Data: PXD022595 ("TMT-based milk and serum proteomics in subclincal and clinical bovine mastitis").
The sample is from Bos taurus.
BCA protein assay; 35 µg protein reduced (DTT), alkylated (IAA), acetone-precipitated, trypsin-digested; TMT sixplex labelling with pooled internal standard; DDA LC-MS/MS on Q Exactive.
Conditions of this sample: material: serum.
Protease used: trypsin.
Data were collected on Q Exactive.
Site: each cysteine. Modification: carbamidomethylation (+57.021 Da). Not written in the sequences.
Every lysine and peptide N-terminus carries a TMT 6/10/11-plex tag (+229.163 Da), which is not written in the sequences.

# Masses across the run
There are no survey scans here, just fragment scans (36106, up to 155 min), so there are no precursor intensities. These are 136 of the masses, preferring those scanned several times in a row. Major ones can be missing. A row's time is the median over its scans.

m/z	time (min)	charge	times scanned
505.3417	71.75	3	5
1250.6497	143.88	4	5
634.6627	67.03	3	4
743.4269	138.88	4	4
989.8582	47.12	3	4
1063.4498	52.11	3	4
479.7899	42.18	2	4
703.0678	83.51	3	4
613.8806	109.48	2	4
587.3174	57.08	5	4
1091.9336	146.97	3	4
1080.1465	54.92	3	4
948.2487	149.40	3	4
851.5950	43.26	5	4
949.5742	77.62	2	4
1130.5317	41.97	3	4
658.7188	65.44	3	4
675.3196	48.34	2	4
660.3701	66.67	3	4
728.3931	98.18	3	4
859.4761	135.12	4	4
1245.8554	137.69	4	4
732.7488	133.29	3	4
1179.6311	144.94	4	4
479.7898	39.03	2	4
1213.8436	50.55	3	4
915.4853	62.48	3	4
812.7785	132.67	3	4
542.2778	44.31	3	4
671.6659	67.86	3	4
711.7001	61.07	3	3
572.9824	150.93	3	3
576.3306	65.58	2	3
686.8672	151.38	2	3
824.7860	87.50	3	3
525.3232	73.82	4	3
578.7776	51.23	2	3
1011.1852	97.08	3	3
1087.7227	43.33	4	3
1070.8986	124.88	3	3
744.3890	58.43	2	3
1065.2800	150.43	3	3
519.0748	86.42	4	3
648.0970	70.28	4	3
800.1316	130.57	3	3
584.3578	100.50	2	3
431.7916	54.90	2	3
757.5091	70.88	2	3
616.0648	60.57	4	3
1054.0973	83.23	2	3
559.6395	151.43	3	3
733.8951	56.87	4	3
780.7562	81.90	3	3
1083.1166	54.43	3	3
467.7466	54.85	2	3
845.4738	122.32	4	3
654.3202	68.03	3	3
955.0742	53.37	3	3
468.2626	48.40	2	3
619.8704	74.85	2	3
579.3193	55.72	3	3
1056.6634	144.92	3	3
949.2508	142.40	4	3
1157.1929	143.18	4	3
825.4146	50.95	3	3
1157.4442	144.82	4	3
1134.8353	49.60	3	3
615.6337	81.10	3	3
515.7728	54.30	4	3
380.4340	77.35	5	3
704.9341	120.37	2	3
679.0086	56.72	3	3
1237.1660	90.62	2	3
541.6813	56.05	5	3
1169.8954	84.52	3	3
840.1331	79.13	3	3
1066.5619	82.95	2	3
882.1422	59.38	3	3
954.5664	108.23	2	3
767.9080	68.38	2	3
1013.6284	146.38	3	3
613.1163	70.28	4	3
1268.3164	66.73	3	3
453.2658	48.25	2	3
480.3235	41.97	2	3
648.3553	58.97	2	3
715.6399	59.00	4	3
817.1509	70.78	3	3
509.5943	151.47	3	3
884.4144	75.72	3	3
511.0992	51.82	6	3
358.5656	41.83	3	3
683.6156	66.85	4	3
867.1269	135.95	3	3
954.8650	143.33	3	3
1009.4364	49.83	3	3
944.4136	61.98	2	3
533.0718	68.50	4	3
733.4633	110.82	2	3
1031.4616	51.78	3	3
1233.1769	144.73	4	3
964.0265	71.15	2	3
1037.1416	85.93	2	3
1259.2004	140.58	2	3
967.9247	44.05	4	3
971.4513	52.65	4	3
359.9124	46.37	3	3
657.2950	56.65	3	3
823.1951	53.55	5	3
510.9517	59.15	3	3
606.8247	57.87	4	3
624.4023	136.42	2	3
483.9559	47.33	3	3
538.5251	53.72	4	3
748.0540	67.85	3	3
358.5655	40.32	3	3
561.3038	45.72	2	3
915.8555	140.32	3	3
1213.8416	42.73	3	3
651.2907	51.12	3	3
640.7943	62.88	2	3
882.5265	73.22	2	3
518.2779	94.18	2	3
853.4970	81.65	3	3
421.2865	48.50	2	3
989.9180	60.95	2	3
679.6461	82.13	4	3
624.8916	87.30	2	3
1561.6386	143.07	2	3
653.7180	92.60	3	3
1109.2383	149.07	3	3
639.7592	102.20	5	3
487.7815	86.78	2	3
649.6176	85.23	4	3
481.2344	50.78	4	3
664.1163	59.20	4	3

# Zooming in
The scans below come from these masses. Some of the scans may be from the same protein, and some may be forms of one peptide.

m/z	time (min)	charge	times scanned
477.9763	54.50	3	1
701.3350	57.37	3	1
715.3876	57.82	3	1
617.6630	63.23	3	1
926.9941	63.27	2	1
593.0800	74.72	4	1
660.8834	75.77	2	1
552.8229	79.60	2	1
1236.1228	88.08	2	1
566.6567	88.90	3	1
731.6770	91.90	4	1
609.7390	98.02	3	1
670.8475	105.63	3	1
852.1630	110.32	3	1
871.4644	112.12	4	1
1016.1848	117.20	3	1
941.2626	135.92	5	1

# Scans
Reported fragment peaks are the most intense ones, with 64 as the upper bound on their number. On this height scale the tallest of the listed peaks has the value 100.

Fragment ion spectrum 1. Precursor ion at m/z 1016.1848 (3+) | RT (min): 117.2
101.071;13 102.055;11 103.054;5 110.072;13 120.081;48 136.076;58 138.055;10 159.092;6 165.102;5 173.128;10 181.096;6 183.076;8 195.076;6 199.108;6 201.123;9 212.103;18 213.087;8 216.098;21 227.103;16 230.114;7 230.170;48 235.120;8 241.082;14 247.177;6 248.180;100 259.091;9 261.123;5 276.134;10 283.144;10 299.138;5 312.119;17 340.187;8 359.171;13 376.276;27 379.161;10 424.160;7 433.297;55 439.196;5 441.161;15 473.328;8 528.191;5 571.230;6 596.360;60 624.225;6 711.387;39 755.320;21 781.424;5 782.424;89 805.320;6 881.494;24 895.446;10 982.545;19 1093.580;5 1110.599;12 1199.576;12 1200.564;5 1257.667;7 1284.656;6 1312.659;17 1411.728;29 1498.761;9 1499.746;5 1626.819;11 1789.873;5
Ranking:
* QAEESN(-17.03)LQSLVSQYFQTVADYGK (low)
* Q(-17.03)AEESNLQSLVSQYFQTVADYGK (very low)
* QAEESNLQ(-17.03)SLVSQYFQTVADYGK (very low)
Positional isomers that this scan does not fully resolve.
Ion assignments (first sequence):
  101.071 Imm-Q
  102.055 Imm-E
  120.081 Imm-F
  136.076 Imm-Y
  173.128 internal-SL-CO
  201.123 internal-SL
  212.103 internal-QT-H2O
  216.098 internal-QS
  230.114 internal-QT
  230.170 tag ion
  241.082 internal-EE-H2O
  259.091 internal-EE
  276.134 internal-FQ
  376.276 y1
  379.161 internal-SQY
  433.297 y2
  439.196 internal-QYF
  596.360 y3
  711.387 y4
  782.424 y5
  881.494 y6
  982.545 y7
  1093.580 y8-NH3
  1110.599 y8
  1199.576 b9
  1257.667 y9
  1284.656 a10
  1312.659 b10
  1411.728 b11
  1498.761 b12
  1626.819 b13
  1789.873 b14

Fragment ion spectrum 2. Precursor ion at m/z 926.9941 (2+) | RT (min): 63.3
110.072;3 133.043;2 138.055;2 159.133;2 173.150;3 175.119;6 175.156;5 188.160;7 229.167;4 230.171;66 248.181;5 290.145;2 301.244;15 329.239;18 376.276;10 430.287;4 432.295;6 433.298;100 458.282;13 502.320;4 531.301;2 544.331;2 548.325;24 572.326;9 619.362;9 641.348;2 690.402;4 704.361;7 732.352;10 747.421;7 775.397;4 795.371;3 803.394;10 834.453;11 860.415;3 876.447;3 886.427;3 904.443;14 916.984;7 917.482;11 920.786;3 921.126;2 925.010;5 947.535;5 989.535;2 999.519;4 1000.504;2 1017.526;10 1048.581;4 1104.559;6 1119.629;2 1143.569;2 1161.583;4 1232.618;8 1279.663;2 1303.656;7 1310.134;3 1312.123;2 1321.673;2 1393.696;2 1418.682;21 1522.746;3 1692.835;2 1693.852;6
Ranking:
* VENCATLSGAAN(+0.98)GK via the M+2 peak (fairly high)
Ion assignments:
  133.043 Imm-C(cam)
  230.171 tag ion
  301.244 a1
  329.239 b1
  376.276 y1
  430.287 a2
  433.298 y2
  458.282 b2
  531.301 y3-NH3
  544.331 a3
  548.325 y3
  572.326 b3
  619.362 y4
  690.402 y5
  704.361 a4
  732.352 b4
  747.421 y6
  775.397 a5
  803.394 b5
  834.453 y7
  876.447 a6
  886.427 b6-H2O
  904.443 b6
  916.984 p-H2O^2
  917.482 p-NH3^2
  947.535 y8
  989.535 a7
  999.519 b7-H2O
  1000.504 b7-NH3
  1017.526 b7
  1048.581 y9
  1104.559 b8
  1119.629 y10
  1143.569 b9-H2O
  1161.583 b9
  1232.618 b10
  1279.663 y11
  1303.656 b11
  1393.696 y12
  1418.682 b12
  1522.746 y13

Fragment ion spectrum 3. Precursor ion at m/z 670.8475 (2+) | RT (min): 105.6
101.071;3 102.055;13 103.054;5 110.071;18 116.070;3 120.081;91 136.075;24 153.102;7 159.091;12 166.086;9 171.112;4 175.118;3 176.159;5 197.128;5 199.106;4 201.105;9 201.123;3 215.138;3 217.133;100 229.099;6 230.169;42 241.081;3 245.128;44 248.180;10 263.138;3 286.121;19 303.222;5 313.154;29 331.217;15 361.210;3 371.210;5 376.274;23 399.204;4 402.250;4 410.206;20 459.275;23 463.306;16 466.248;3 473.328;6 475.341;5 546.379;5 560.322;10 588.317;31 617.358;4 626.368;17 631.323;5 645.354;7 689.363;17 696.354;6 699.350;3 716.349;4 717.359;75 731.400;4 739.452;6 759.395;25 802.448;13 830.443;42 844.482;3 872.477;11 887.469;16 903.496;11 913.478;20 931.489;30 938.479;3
Ranking:
* TQEELTPFF (high)
Ion assignments:
  101.071 Imm-Q
  102.055 Imm-E
  120.081 Imm-F
  166.086 y1
  171.112 internal-TP-CO
  197.128 internal-LT-H2O
  199.106 internal-TP
  215.138 internal-LT
  217.133 internal-PF-CO
  230.169 tag ion
  245.128 internal-PF
  303.222 a1
  313.154 y2
  331.217 b1
  410.206 y3
  459.275 b2
  560.322 a3
  588.317 b3
  689.363 a4
  699.350 b4-H2O
  717.359 b4
  802.448 a5
  830.443 b5
  903.496 a6
  913.478 b6-H2O
  931.489 b6

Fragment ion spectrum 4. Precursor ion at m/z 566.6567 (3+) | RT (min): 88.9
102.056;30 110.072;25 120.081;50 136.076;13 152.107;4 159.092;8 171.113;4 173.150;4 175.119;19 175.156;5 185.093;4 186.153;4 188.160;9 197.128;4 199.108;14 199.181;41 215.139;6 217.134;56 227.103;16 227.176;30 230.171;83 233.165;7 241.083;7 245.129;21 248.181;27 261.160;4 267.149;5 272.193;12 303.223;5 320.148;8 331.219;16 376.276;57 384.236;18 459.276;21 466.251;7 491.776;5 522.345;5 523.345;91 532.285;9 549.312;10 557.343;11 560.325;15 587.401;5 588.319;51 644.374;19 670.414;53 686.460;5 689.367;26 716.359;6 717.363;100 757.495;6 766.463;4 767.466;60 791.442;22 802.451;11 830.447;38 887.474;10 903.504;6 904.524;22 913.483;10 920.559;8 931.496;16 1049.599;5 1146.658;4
Relative to scan 3, this peptide measures about 357.27 Da heavier. The peaks in common include scan 3's b1, b2, b3, b4, b5 and b6. Shifted by that mass: scan 3's y1 to 523.345 (y2 here), y2 to 670.414 (y3 here), y3 to 767.466 (y4 here).
Ranking:
* TQEELTPFFK (high)
Ion assignments:
  102.056 Imm-E
  120.081 Imm-F
  171.113 internal-TP-CO
  197.128 internal-LT-H2O
  199.108 internal-TP
  215.139 internal-LT
  217.134 internal-PF-CO
  230.171 tag ion
  245.129 internal-PF
  303.223 a1
  331.219 b1
  376.276 y1
  384.236 y4^2
  459.276 b2
  523.345 y2
  560.325 a3
  588.319 b3
  670.414 y3
  689.367 a4
  717.363 b4
  767.466 y4
  802.451 a5
  830.447 b5
  903.504 a6
  913.483 b6-H2O
  931.496 b6

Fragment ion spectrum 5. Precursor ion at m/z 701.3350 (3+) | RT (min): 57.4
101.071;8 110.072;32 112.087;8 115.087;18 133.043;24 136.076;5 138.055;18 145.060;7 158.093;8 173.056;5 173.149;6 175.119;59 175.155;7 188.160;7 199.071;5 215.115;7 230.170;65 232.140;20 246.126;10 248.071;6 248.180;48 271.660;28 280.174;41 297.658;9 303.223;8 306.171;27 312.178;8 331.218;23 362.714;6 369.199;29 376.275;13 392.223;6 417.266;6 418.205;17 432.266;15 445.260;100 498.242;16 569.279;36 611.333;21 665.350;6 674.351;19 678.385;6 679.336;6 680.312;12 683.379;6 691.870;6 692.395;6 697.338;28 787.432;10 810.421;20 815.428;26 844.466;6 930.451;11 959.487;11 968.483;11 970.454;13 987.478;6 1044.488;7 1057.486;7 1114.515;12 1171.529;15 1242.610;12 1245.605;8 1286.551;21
Ranking:
* TNPCLN(+0.98)GGSCLQAEGHR via the M+1 peak (fairly high)
Ion assignments:
  101.071 Imm-Q
  110.072 Imm-H
  112.087 Imm-R-NH3
  133.043 Imm-C(cam)
  145.060 internal-GS
  158.093 y1-NH3
  173.056 internal-N(+0.98)G
  175.119 y1
  230.170 tag ion
  248.071 internal-SC
  303.223 a1
  312.178 y2
  331.218 b1
  369.199 y3
  417.266 a2
  445.260 b2
  498.242 y4
  569.279 y5
  680.312 y6-NH3
  697.338 y6
  787.432 a5
  810.421 y7
  815.428 b5
  930.451 b6
  959.487 a7
  970.454 y8
  987.478 b7
  1057.486 y9
  1114.515 y10
  1171.529 y11
  1286.551 y12

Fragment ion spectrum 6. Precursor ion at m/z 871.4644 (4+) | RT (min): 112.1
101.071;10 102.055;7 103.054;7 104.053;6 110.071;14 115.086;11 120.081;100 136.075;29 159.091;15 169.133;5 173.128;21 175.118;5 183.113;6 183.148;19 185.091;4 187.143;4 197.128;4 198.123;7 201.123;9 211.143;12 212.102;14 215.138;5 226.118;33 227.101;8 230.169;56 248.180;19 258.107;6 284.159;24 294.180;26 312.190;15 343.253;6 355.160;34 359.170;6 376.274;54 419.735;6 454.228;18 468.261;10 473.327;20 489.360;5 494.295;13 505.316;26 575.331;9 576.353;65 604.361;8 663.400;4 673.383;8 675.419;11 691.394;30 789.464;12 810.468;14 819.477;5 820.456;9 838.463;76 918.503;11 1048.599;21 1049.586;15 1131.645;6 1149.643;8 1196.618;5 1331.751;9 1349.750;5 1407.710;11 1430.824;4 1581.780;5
Ranking:
* LFNSFPITVTVPQEVSSPNFMENVAEK (high)
Ion assignments:
  101.071 Imm-Q
  102.055 Imm-E
  104.053 Imm-M
  120.081 Imm-F
  169.133 internal-VP-CO
  173.128 internal-TV-CO
  183.113 internal-TV-H2O
  183.148 internal-PI-CO
  185.091 internal-SP
  187.143 internal-IT-CO
  197.128 internal-VP
  198.123 internal-PQ-CO
  201.123 internal-TV
  211.143 internal-PI
  212.102 internal-PN
  215.138 internal-IT
  226.118 internal-PQ
  230.169 tag ion
  258.107 internal-QE
  294.180 internal-PIT-H2O
  312.190 internal-PIT
  343.253 b1
  355.160 internal-PQE
  359.170 internal-PNF
  376.274 y1
  454.228 internal-VPQE
  505.316 y2
  576.353 y3
  604.361 b3
  663.400 a4
  673.383 b4-H2O
  675.419 y4
  691.394 b4
  789.464 y5
  810.468 a5
  820.456 b5-H2O
  838.463 b5
  918.503 y6
  1048.599 b7
  1131.645 b8-H2O
  1149.643 b8
  1196.618 y8
  1331.751 b10-H2O
  1349.750 b10
  1407.710 y10
  1430.824 b11-H2O
  1581.780 y12

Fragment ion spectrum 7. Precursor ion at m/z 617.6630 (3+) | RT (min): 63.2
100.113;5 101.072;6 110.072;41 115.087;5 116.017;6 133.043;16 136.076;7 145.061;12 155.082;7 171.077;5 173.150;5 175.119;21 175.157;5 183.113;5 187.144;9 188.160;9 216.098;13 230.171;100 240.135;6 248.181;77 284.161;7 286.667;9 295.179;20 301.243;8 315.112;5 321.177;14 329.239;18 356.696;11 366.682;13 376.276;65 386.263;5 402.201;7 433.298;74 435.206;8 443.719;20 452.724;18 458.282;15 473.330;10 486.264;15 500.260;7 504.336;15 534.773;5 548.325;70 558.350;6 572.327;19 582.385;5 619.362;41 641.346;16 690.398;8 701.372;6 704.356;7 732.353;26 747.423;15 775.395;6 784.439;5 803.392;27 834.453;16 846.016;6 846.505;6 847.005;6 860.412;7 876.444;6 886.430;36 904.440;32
Ranking:
* VENCATLSGAAN(+0.98)GK (high)
Ion assignments:
  133.043 Imm-C(cam)
  145.061 internal-SG
  216.098 internal-SGA
  230.171 tag ion
  301.243 a1
  329.239 b1
  376.276 y1
  433.298 y2
  458.282 b2
  548.325 y3
  572.327 b3
  619.362 y4
  690.398 y5
  732.353 b4
  747.423 y6
  775.395 a5
  803.392 b5
  834.453 y7
  876.444 a6
  886.430 b6-H2O
  904.440 b6

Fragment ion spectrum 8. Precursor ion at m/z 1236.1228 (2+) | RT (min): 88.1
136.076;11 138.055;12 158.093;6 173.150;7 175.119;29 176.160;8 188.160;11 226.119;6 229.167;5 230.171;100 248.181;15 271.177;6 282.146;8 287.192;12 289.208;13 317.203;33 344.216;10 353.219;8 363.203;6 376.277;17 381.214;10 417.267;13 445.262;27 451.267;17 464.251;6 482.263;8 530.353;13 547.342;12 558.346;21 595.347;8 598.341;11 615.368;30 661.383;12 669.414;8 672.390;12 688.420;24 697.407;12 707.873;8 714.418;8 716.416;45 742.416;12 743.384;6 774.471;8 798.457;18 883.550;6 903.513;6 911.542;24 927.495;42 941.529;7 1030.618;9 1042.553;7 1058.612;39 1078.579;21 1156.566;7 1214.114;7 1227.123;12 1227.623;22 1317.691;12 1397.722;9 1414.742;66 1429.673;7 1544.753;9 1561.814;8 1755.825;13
Ranking:
* GGTLGTPQTGSENDALYEYLR (high)
Ion assignments:
  136.076 Imm-Y
  158.093 y1-NH3
  175.119 y1
  230.171 tag ion
  271.177 y2-NH3
  287.192 b1
  344.216 b2
  417.267 a3
  445.262 b3
  451.267 y3
  530.353 a4
  558.346 b4
  615.368 b5
  688.420 a6
  716.416 b6
  927.495 y7
  941.529 b8
  1156.566 y9
  1227.123 p-H2O^2
  1227.623 p-H2O^2+i
  1429.673 y12
  1544.753 b14
  1755.825 y15
Probably mixed in: SPPSVTLFPPSTEELNGNK (2+), giving y1 376.277, y3 547.342, b4 598.341, y4 661.383, b5 697.407, y5 774.471, b6 798.457, y6 903.513, b7 911.542, b8 1058.612, y10 1317.691, y11 1414.742, y12 1561.814

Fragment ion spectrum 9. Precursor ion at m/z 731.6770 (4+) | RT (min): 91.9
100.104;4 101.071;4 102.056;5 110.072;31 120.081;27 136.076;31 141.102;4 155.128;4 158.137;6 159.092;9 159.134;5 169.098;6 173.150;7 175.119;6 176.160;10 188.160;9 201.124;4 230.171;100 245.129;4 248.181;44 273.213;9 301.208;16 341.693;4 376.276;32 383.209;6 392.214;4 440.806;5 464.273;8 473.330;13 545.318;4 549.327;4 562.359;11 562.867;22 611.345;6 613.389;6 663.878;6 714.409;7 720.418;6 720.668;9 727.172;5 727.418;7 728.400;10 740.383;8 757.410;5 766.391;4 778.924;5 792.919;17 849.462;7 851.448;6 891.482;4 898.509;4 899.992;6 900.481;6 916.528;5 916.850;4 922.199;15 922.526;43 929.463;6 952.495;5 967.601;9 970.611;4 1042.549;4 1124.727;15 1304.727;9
Ranking:
* AYFEKTQEELTPFFKK via the M+1 peak (high)
Ion assignments:
  101.071 Imm-Q
  102.056 Imm-E
  120.081 Imm-F
  136.076 Imm-Y
  230.171 tag ion
  273.213 a1
  301.208 b1
  376.276 y1
  440.806 y3^2
  464.273 b2
  549.327 b5^2
  562.867 y5^2
  611.345 b3
  613.389 y6^2
  663.878 b7^2
  727.172 p-NH3^4
  727.418 p-NH3^4+i
  728.400 b8^2
  740.383 b4
  792.919 b9^2
  849.462 b10^2
  891.482 b11-NH3^2
  899.992 b11^2
  1124.727 y5

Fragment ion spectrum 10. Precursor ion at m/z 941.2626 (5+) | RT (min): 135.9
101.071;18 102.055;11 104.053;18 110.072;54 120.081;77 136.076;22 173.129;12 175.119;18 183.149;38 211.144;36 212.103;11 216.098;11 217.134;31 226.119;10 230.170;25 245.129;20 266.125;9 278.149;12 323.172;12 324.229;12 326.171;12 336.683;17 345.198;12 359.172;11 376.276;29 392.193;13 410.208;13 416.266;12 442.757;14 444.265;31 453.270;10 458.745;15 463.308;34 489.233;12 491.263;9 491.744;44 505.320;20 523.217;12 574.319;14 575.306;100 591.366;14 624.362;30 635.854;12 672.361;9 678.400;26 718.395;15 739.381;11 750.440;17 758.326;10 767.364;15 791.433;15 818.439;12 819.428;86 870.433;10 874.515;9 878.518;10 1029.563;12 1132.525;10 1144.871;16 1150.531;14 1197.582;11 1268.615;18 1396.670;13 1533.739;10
Ranking:
* N(+0.98)VMPFPLLEPFNFHDVFQPFYDMIHQAQQAMDAHLQR (fairly high)
Ion assignments:
  101.071 Imm-Q
  102.055 Imm-E
  104.053 Imm-M
  110.072 Imm-H
  120.081 Imm-F
  136.076 Imm-Y
  175.119 y1
  183.149 internal-PL-CO
  211.144 internal-PL
  217.134 internal-PF-CO
  226.119 internal-QP
  230.170 tag ion
  245.129 internal-PF
  266.125 internal-HQ
  324.229 internal-PLL
  345.198 b1
  359.172 internal-PFN
  416.266 y3
  444.265 b2
  453.270 internal-PLLE
  523.217 internal-PFYD
  575.306 b3
  624.362 y5
  672.361 b4
  739.381 y6
  758.326 internal-PFNFHD
  767.364 y13^2
  791.433 a5
  819.428 b5
  870.433 y7
  1029.563 b7
  1150.531 y19^2
  1197.582 y10
  1268.615 y11
  1396.670 y12
  1533.739 y13

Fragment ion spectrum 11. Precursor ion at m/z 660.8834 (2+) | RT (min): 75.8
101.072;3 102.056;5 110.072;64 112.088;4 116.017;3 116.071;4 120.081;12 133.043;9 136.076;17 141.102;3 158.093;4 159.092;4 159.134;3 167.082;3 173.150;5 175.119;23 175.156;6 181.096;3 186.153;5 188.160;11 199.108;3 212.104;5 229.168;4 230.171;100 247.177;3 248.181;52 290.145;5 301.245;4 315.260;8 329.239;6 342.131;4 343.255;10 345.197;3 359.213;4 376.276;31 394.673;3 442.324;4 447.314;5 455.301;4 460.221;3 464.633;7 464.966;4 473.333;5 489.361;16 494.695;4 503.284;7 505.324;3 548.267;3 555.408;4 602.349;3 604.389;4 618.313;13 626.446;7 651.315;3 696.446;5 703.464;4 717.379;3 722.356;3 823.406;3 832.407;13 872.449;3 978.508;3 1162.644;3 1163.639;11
Ranking:
* LCDVDLK (high)
Ion assignments:
  133.043 Imm-C(cam)
  230.171 tag ion
  315.260 a1
  343.255 b1
  376.276 y1
  489.361 y2
  503.284 b2
  604.389 y3
  618.313 b3
  703.464 y4
  717.379 b4
  832.407 b5
  978.508 y6

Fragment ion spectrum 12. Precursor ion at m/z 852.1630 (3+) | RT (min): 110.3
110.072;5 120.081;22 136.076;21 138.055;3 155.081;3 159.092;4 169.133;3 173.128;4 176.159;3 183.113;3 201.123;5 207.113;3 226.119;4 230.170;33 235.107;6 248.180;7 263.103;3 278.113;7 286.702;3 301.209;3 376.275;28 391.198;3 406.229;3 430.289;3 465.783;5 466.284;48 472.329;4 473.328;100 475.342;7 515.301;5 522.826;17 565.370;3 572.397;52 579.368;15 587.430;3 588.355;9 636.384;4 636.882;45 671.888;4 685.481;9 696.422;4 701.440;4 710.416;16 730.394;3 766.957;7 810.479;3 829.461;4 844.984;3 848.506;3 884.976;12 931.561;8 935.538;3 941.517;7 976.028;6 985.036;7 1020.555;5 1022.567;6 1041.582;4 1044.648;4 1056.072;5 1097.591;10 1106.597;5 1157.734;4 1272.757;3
Ranking:
* KAGTDLLN(+0.98)FLSSFIDPK (high)
Ion assignments:
  120.081 Imm-F
  173.128 internal-LS-CO
  183.113 internal-LS-H2O
  201.123 internal-LS
  207.113 internal-SF-CO
  230.170 tag ion
  235.107 internal-SF
  263.103 internal-N(+0.98)F
  376.275 y1
  466.284 b5^2
  473.328 y2
  522.826 b6^2
  579.368 b7^2
  587.430 b1
  588.355 y3
  636.882 b8^2
  701.440 y4
  710.416 b9^2
  766.957 b10^2
  810.479 b11^2
  844.984 b12-H2O^2
  848.506 y5
  931.561 b5
  935.538 y6
  1022.567 y7
  1041.582 b15^2
  1044.648 b6
  1157.734 b7
  1272.757 b8

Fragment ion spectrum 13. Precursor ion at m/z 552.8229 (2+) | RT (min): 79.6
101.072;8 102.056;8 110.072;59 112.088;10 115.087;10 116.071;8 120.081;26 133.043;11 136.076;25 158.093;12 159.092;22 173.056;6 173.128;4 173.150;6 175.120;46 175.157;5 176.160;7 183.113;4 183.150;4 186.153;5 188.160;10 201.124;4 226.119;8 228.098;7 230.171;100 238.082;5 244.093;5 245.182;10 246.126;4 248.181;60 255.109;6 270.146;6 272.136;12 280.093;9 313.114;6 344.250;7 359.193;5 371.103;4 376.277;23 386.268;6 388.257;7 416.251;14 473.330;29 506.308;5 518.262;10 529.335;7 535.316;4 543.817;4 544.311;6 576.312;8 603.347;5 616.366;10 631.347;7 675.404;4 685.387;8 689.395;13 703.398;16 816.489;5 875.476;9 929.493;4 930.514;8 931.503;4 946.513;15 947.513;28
Ranking:
* WLSSLNR (high)
Ion assignments:
  112.088 Imm-R-NH3
  158.093 y1-NH3
  159.092 Imm-W
  175.120 y1
  230.171 tag ion
  272.136 y2-NH3
  388.257 a1
  416.251 b1
  529.335 b2
  543.817 p-H2O^2
  544.311 p-NH3^2
  576.312 y5
  616.366 b3
  675.404 a4
  685.387 b4-H2O
  689.395 y6
  703.398 b4
  816.489 b5

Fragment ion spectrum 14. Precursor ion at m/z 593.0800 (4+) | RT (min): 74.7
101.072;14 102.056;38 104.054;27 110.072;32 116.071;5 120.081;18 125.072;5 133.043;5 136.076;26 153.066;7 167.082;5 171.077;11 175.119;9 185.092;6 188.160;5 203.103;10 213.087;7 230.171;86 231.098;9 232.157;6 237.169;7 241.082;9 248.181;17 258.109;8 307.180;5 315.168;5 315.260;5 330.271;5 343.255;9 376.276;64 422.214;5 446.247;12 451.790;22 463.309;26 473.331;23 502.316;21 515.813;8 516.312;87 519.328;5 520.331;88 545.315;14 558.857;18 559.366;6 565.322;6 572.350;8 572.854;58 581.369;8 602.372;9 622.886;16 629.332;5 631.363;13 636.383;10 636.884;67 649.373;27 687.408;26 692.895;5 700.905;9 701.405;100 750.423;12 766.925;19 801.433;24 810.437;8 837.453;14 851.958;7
Ranking:
* ISDKELQEMSTEGSK (high)
Ion assignments:
  101.072 Imm-Q
  102.056 Imm-E
  104.054 Imm-M
  203.103 internal-TE-CO
  213.087 internal-TE-H2O
  230.171 tag ion
  231.098 internal-TE
  232.157 y2^2
  258.109 internal-QE
  315.260 a1
  343.255 b1
  376.276 y1
  451.790 b4^2
  463.309 y2
  502.316 y3-H2O
  516.312 b5^2
  520.331 y3
  545.315 b3
  572.854 b6^2
  631.363 y4-H2O
  636.884 b7^2
  649.373 y4
  692.895 b8-NH3^2
  701.405 b8^2
  750.423 y5
  766.925 b9^2
  801.433 b10-H2O^2
  810.437 b10^2
  837.453 y6
  851.958 b11-H2O^2

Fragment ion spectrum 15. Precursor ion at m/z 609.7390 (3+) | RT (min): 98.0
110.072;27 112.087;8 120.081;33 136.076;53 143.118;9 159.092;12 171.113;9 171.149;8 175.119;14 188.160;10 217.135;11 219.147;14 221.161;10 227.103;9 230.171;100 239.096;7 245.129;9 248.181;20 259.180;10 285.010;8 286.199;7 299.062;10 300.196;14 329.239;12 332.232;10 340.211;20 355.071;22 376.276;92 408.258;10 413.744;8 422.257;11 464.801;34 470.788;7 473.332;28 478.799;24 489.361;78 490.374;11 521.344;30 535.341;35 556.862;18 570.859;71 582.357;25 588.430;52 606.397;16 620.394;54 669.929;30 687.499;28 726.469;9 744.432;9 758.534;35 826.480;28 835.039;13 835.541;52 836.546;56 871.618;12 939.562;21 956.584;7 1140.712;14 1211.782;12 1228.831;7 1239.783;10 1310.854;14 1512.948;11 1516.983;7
Ranking:
* VNRPFLIAVVLK (high)
Ion assignments:
  112.087 Imm-R-NH3
  120.081 Imm-F
  143.118 internal-AV-CO
  171.113 internal-AV
  217.135 internal-PF-CO
  230.171 tag ion
  245.129 internal-PF
  300.196 b3^2
  329.239 b1
  340.211 b4-NH3^2
  376.276 y1
  413.744 b5-NH3^2
  422.257 b5^2
  478.799 b6^2
  489.361 y2
  535.341 b7^2
  570.859 b8^2
  582.357 b3-NH3
  588.430 y3
  620.394 b9^2
  669.929 b10^2
  687.499 y4
  726.469 b11^2
  758.534 y5
  826.480 b5-NH3
  871.618 y6
  939.562 b6-NH3
  956.584 b6
  1140.712 b8
  1211.782 a9
  1228.831 y9
  1239.783 b9

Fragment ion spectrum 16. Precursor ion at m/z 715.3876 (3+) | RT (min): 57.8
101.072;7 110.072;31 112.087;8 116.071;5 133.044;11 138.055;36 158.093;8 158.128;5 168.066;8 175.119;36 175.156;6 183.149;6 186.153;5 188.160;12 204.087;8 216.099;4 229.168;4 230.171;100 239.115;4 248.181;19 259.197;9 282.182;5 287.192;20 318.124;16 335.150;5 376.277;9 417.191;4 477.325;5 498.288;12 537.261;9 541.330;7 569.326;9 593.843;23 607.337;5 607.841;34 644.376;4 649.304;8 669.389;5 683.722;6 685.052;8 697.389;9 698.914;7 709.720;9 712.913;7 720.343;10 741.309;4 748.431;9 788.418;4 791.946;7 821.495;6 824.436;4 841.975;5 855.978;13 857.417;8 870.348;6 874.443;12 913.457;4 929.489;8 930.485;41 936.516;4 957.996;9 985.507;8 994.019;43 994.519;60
Ranking:
* GPNAQCKPLASQVCR (high)
Ion assignments:
  101.072 Imm-Q
  112.087 Imm-R-NH3
  133.044 Imm-C(cam)
  158.093 y1-NH3
  175.119 y1
  230.171 tag ion
  259.197 a1
  282.182 internal-PLA
  287.192 b1
  318.124 y2-NH3
  335.150 y2
  417.191 y3-NH3
  498.288 b3
  541.330 a4
  569.326 b4
  607.841 b7^2
  644.376 y9^2
  649.304 y5
  669.389 a5
  697.389 b5
  709.720 p-NH3^3
  712.913 b9^2
  720.343 y6
  748.431 b10^2
  788.418 y11^2
  791.946 b11^2
  855.978 b12^2
  857.417 b6
  913.457 y8-NH3
  929.489 y14^2
  930.485 y8

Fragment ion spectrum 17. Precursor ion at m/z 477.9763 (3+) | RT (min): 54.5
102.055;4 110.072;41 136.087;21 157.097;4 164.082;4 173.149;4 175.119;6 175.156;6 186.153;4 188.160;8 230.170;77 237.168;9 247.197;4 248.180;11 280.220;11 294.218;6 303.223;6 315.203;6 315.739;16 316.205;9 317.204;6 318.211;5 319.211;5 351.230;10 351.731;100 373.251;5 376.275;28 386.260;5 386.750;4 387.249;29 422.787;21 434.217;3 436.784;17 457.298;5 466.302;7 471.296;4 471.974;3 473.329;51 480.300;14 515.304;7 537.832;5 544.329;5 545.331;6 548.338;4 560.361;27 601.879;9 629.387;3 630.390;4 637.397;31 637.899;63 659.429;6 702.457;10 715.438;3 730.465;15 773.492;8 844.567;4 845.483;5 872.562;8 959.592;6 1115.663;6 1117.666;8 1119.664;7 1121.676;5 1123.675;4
Ranking:
* KDAVSPK (high)
Ion assignments:
  230.170 tag ion
  237.168 y2^2
  294.218 b1^2
  351.731 b2^2
  376.275 y1
  387.249 b3^2
  436.784 b4^2
  471.296 b5-H2O^2
  471.974 p-H2O^3
  473.329 y2
  480.300 b5^2
  560.361 y3
  659.429 y4
  702.457 b2
  730.465 y5
  773.492 b3
  844.567 a4
  872.562 b4
  959.592 b5

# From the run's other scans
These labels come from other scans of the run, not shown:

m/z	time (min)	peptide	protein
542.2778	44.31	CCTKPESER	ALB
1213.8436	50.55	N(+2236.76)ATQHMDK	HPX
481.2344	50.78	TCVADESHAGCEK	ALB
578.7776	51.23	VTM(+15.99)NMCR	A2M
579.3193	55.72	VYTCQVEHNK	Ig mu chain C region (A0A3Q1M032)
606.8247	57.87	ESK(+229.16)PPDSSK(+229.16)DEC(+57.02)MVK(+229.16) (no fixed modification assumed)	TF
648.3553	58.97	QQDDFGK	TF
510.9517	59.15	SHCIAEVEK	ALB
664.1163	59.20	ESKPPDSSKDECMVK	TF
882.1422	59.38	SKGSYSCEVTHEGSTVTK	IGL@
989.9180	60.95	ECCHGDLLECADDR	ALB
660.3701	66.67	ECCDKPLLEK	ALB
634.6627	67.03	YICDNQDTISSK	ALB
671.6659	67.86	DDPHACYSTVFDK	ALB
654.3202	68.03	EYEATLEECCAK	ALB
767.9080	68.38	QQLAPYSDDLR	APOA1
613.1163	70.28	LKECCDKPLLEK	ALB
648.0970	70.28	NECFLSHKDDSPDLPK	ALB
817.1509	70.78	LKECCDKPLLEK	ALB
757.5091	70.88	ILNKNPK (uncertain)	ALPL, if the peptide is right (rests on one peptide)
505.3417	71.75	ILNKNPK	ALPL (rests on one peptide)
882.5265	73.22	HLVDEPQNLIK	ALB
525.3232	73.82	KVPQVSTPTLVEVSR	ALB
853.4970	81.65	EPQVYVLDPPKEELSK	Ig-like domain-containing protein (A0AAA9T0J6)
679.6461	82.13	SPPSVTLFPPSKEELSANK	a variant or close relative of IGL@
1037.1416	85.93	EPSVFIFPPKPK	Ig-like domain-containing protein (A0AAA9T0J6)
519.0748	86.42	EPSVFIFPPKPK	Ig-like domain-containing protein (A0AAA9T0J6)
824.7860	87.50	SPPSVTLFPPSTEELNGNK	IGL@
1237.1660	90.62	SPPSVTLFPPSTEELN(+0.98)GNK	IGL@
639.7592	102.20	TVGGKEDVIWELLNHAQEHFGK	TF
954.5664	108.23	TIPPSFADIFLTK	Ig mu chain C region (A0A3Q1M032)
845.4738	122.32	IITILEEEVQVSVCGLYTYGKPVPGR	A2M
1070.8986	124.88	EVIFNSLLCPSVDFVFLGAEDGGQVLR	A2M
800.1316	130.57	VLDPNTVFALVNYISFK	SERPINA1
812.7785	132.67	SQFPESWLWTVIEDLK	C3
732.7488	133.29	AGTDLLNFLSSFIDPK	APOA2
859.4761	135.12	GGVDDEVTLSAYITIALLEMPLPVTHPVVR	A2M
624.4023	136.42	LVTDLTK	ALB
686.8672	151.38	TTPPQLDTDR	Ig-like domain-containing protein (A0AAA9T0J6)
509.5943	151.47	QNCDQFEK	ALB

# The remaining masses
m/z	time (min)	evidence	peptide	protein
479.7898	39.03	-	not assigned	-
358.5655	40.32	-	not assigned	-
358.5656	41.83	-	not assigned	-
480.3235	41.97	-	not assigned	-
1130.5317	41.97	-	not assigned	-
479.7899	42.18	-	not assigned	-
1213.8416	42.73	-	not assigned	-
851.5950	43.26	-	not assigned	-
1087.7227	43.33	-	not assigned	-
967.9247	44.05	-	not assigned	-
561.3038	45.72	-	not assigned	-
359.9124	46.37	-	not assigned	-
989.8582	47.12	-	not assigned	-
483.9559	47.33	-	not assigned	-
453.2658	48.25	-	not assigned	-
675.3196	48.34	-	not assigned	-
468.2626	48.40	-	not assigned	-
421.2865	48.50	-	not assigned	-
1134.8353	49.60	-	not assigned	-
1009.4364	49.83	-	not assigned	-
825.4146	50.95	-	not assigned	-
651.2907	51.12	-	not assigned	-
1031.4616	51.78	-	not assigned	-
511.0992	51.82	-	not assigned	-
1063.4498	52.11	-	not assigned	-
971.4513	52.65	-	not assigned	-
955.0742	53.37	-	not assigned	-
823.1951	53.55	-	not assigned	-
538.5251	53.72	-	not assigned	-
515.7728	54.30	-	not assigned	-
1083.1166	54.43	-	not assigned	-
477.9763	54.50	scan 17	KDAVSPK	CLEC3B
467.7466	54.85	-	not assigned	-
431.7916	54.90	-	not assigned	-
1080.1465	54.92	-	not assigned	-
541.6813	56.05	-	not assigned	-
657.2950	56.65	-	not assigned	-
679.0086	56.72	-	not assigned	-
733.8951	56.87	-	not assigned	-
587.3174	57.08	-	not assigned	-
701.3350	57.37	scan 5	TNPCLN(+0.98)GGSCLQAEGHR via the M+1 peak	F12
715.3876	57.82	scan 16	GPNAQCKPLASQVCR	F12
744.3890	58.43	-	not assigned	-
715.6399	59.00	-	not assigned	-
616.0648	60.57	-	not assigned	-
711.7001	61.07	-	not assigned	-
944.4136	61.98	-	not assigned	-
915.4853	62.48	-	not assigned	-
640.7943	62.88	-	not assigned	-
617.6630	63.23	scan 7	VENCATLSGAAN(+0.98)GK	CLEC3B
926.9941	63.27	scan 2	VENCATLSGAAN(+0.98)GK via the M+2 peak	CLEC3B
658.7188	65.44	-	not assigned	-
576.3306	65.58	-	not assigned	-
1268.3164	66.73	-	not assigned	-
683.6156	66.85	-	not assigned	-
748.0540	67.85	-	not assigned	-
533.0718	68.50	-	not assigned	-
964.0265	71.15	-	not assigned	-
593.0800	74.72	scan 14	ISDKELQEMSTEGSK	CLU
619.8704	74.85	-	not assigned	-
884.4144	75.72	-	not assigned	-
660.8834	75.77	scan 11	LCDVDLK	F12
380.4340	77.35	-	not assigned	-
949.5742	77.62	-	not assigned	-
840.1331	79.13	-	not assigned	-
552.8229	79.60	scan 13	WLSSLNR	F12
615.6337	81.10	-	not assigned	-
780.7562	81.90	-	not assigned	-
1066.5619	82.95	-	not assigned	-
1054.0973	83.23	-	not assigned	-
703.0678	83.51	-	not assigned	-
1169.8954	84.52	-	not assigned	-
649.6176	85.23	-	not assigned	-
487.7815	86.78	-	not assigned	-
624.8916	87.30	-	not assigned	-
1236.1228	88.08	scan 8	GGTLGTPQTGSENDALYEYLR	CLEC3B
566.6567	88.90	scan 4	TQEELTPFFK	APOA2
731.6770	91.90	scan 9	AYFEKTQEELTPFFKK via the M+1 peak	APOA2
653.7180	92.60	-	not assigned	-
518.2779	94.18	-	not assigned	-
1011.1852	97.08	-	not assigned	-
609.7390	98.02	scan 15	VNRPFLIAVVLK	SERPINA3-2 (or a close relative)
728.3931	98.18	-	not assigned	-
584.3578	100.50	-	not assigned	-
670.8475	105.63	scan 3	TQEELTPFF	APOA2
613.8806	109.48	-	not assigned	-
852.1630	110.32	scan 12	KAGTDLLN(+0.98)FLSSFIDPK	APOA2
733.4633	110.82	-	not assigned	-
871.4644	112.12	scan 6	LFNSFPITVTVPQEVSSPNFMENVAEK	CLU
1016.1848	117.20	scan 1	QAEESN(-17.03)LQSLVSQYFQTVADYGK (only a guess)	APOA2, if the peptide is right
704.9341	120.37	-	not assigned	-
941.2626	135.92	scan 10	N(+0.98)VMPFPLLEPFNFHDVFQPFYDMIHQAQQAMDAHLQR	CLU
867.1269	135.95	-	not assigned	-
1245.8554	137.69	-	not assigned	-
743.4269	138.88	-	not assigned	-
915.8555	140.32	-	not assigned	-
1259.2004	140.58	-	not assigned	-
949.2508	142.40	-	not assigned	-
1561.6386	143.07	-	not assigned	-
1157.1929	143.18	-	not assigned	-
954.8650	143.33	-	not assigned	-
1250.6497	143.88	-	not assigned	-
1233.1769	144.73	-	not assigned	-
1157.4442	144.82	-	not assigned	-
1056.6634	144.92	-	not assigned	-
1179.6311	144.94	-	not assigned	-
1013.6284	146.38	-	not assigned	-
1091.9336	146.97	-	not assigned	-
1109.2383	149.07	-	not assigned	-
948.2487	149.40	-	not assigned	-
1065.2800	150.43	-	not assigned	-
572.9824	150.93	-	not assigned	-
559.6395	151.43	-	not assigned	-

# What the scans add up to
- Scans 2, 7, 8 and 17: 3 peptides of Tetranectin (CLEC3B, Q2KIS7). These scans cover residues 36-42, 102-122 and 170-183 of its 202 residues.
- Scans 3, 4, 9 and 12: 4 peptides of Apolipoprotein A-II (APOA2, P81644). These scans cover residues 63-94 of its 100 residues. Scan 1 may belong here too.
- Scans 5, 11, 13 and 16: 4 peptides of Coagulation factor XII (F12, P98140). These scans cover residues 165-196, 208-214 and 362-368 of its 612 residues.
- Scans 6, 10 and 14: 3 peptides of Clusterin (CLU, P17697). These scans cover residues 20-34, 222-258 and 401-427 of its 439 residues.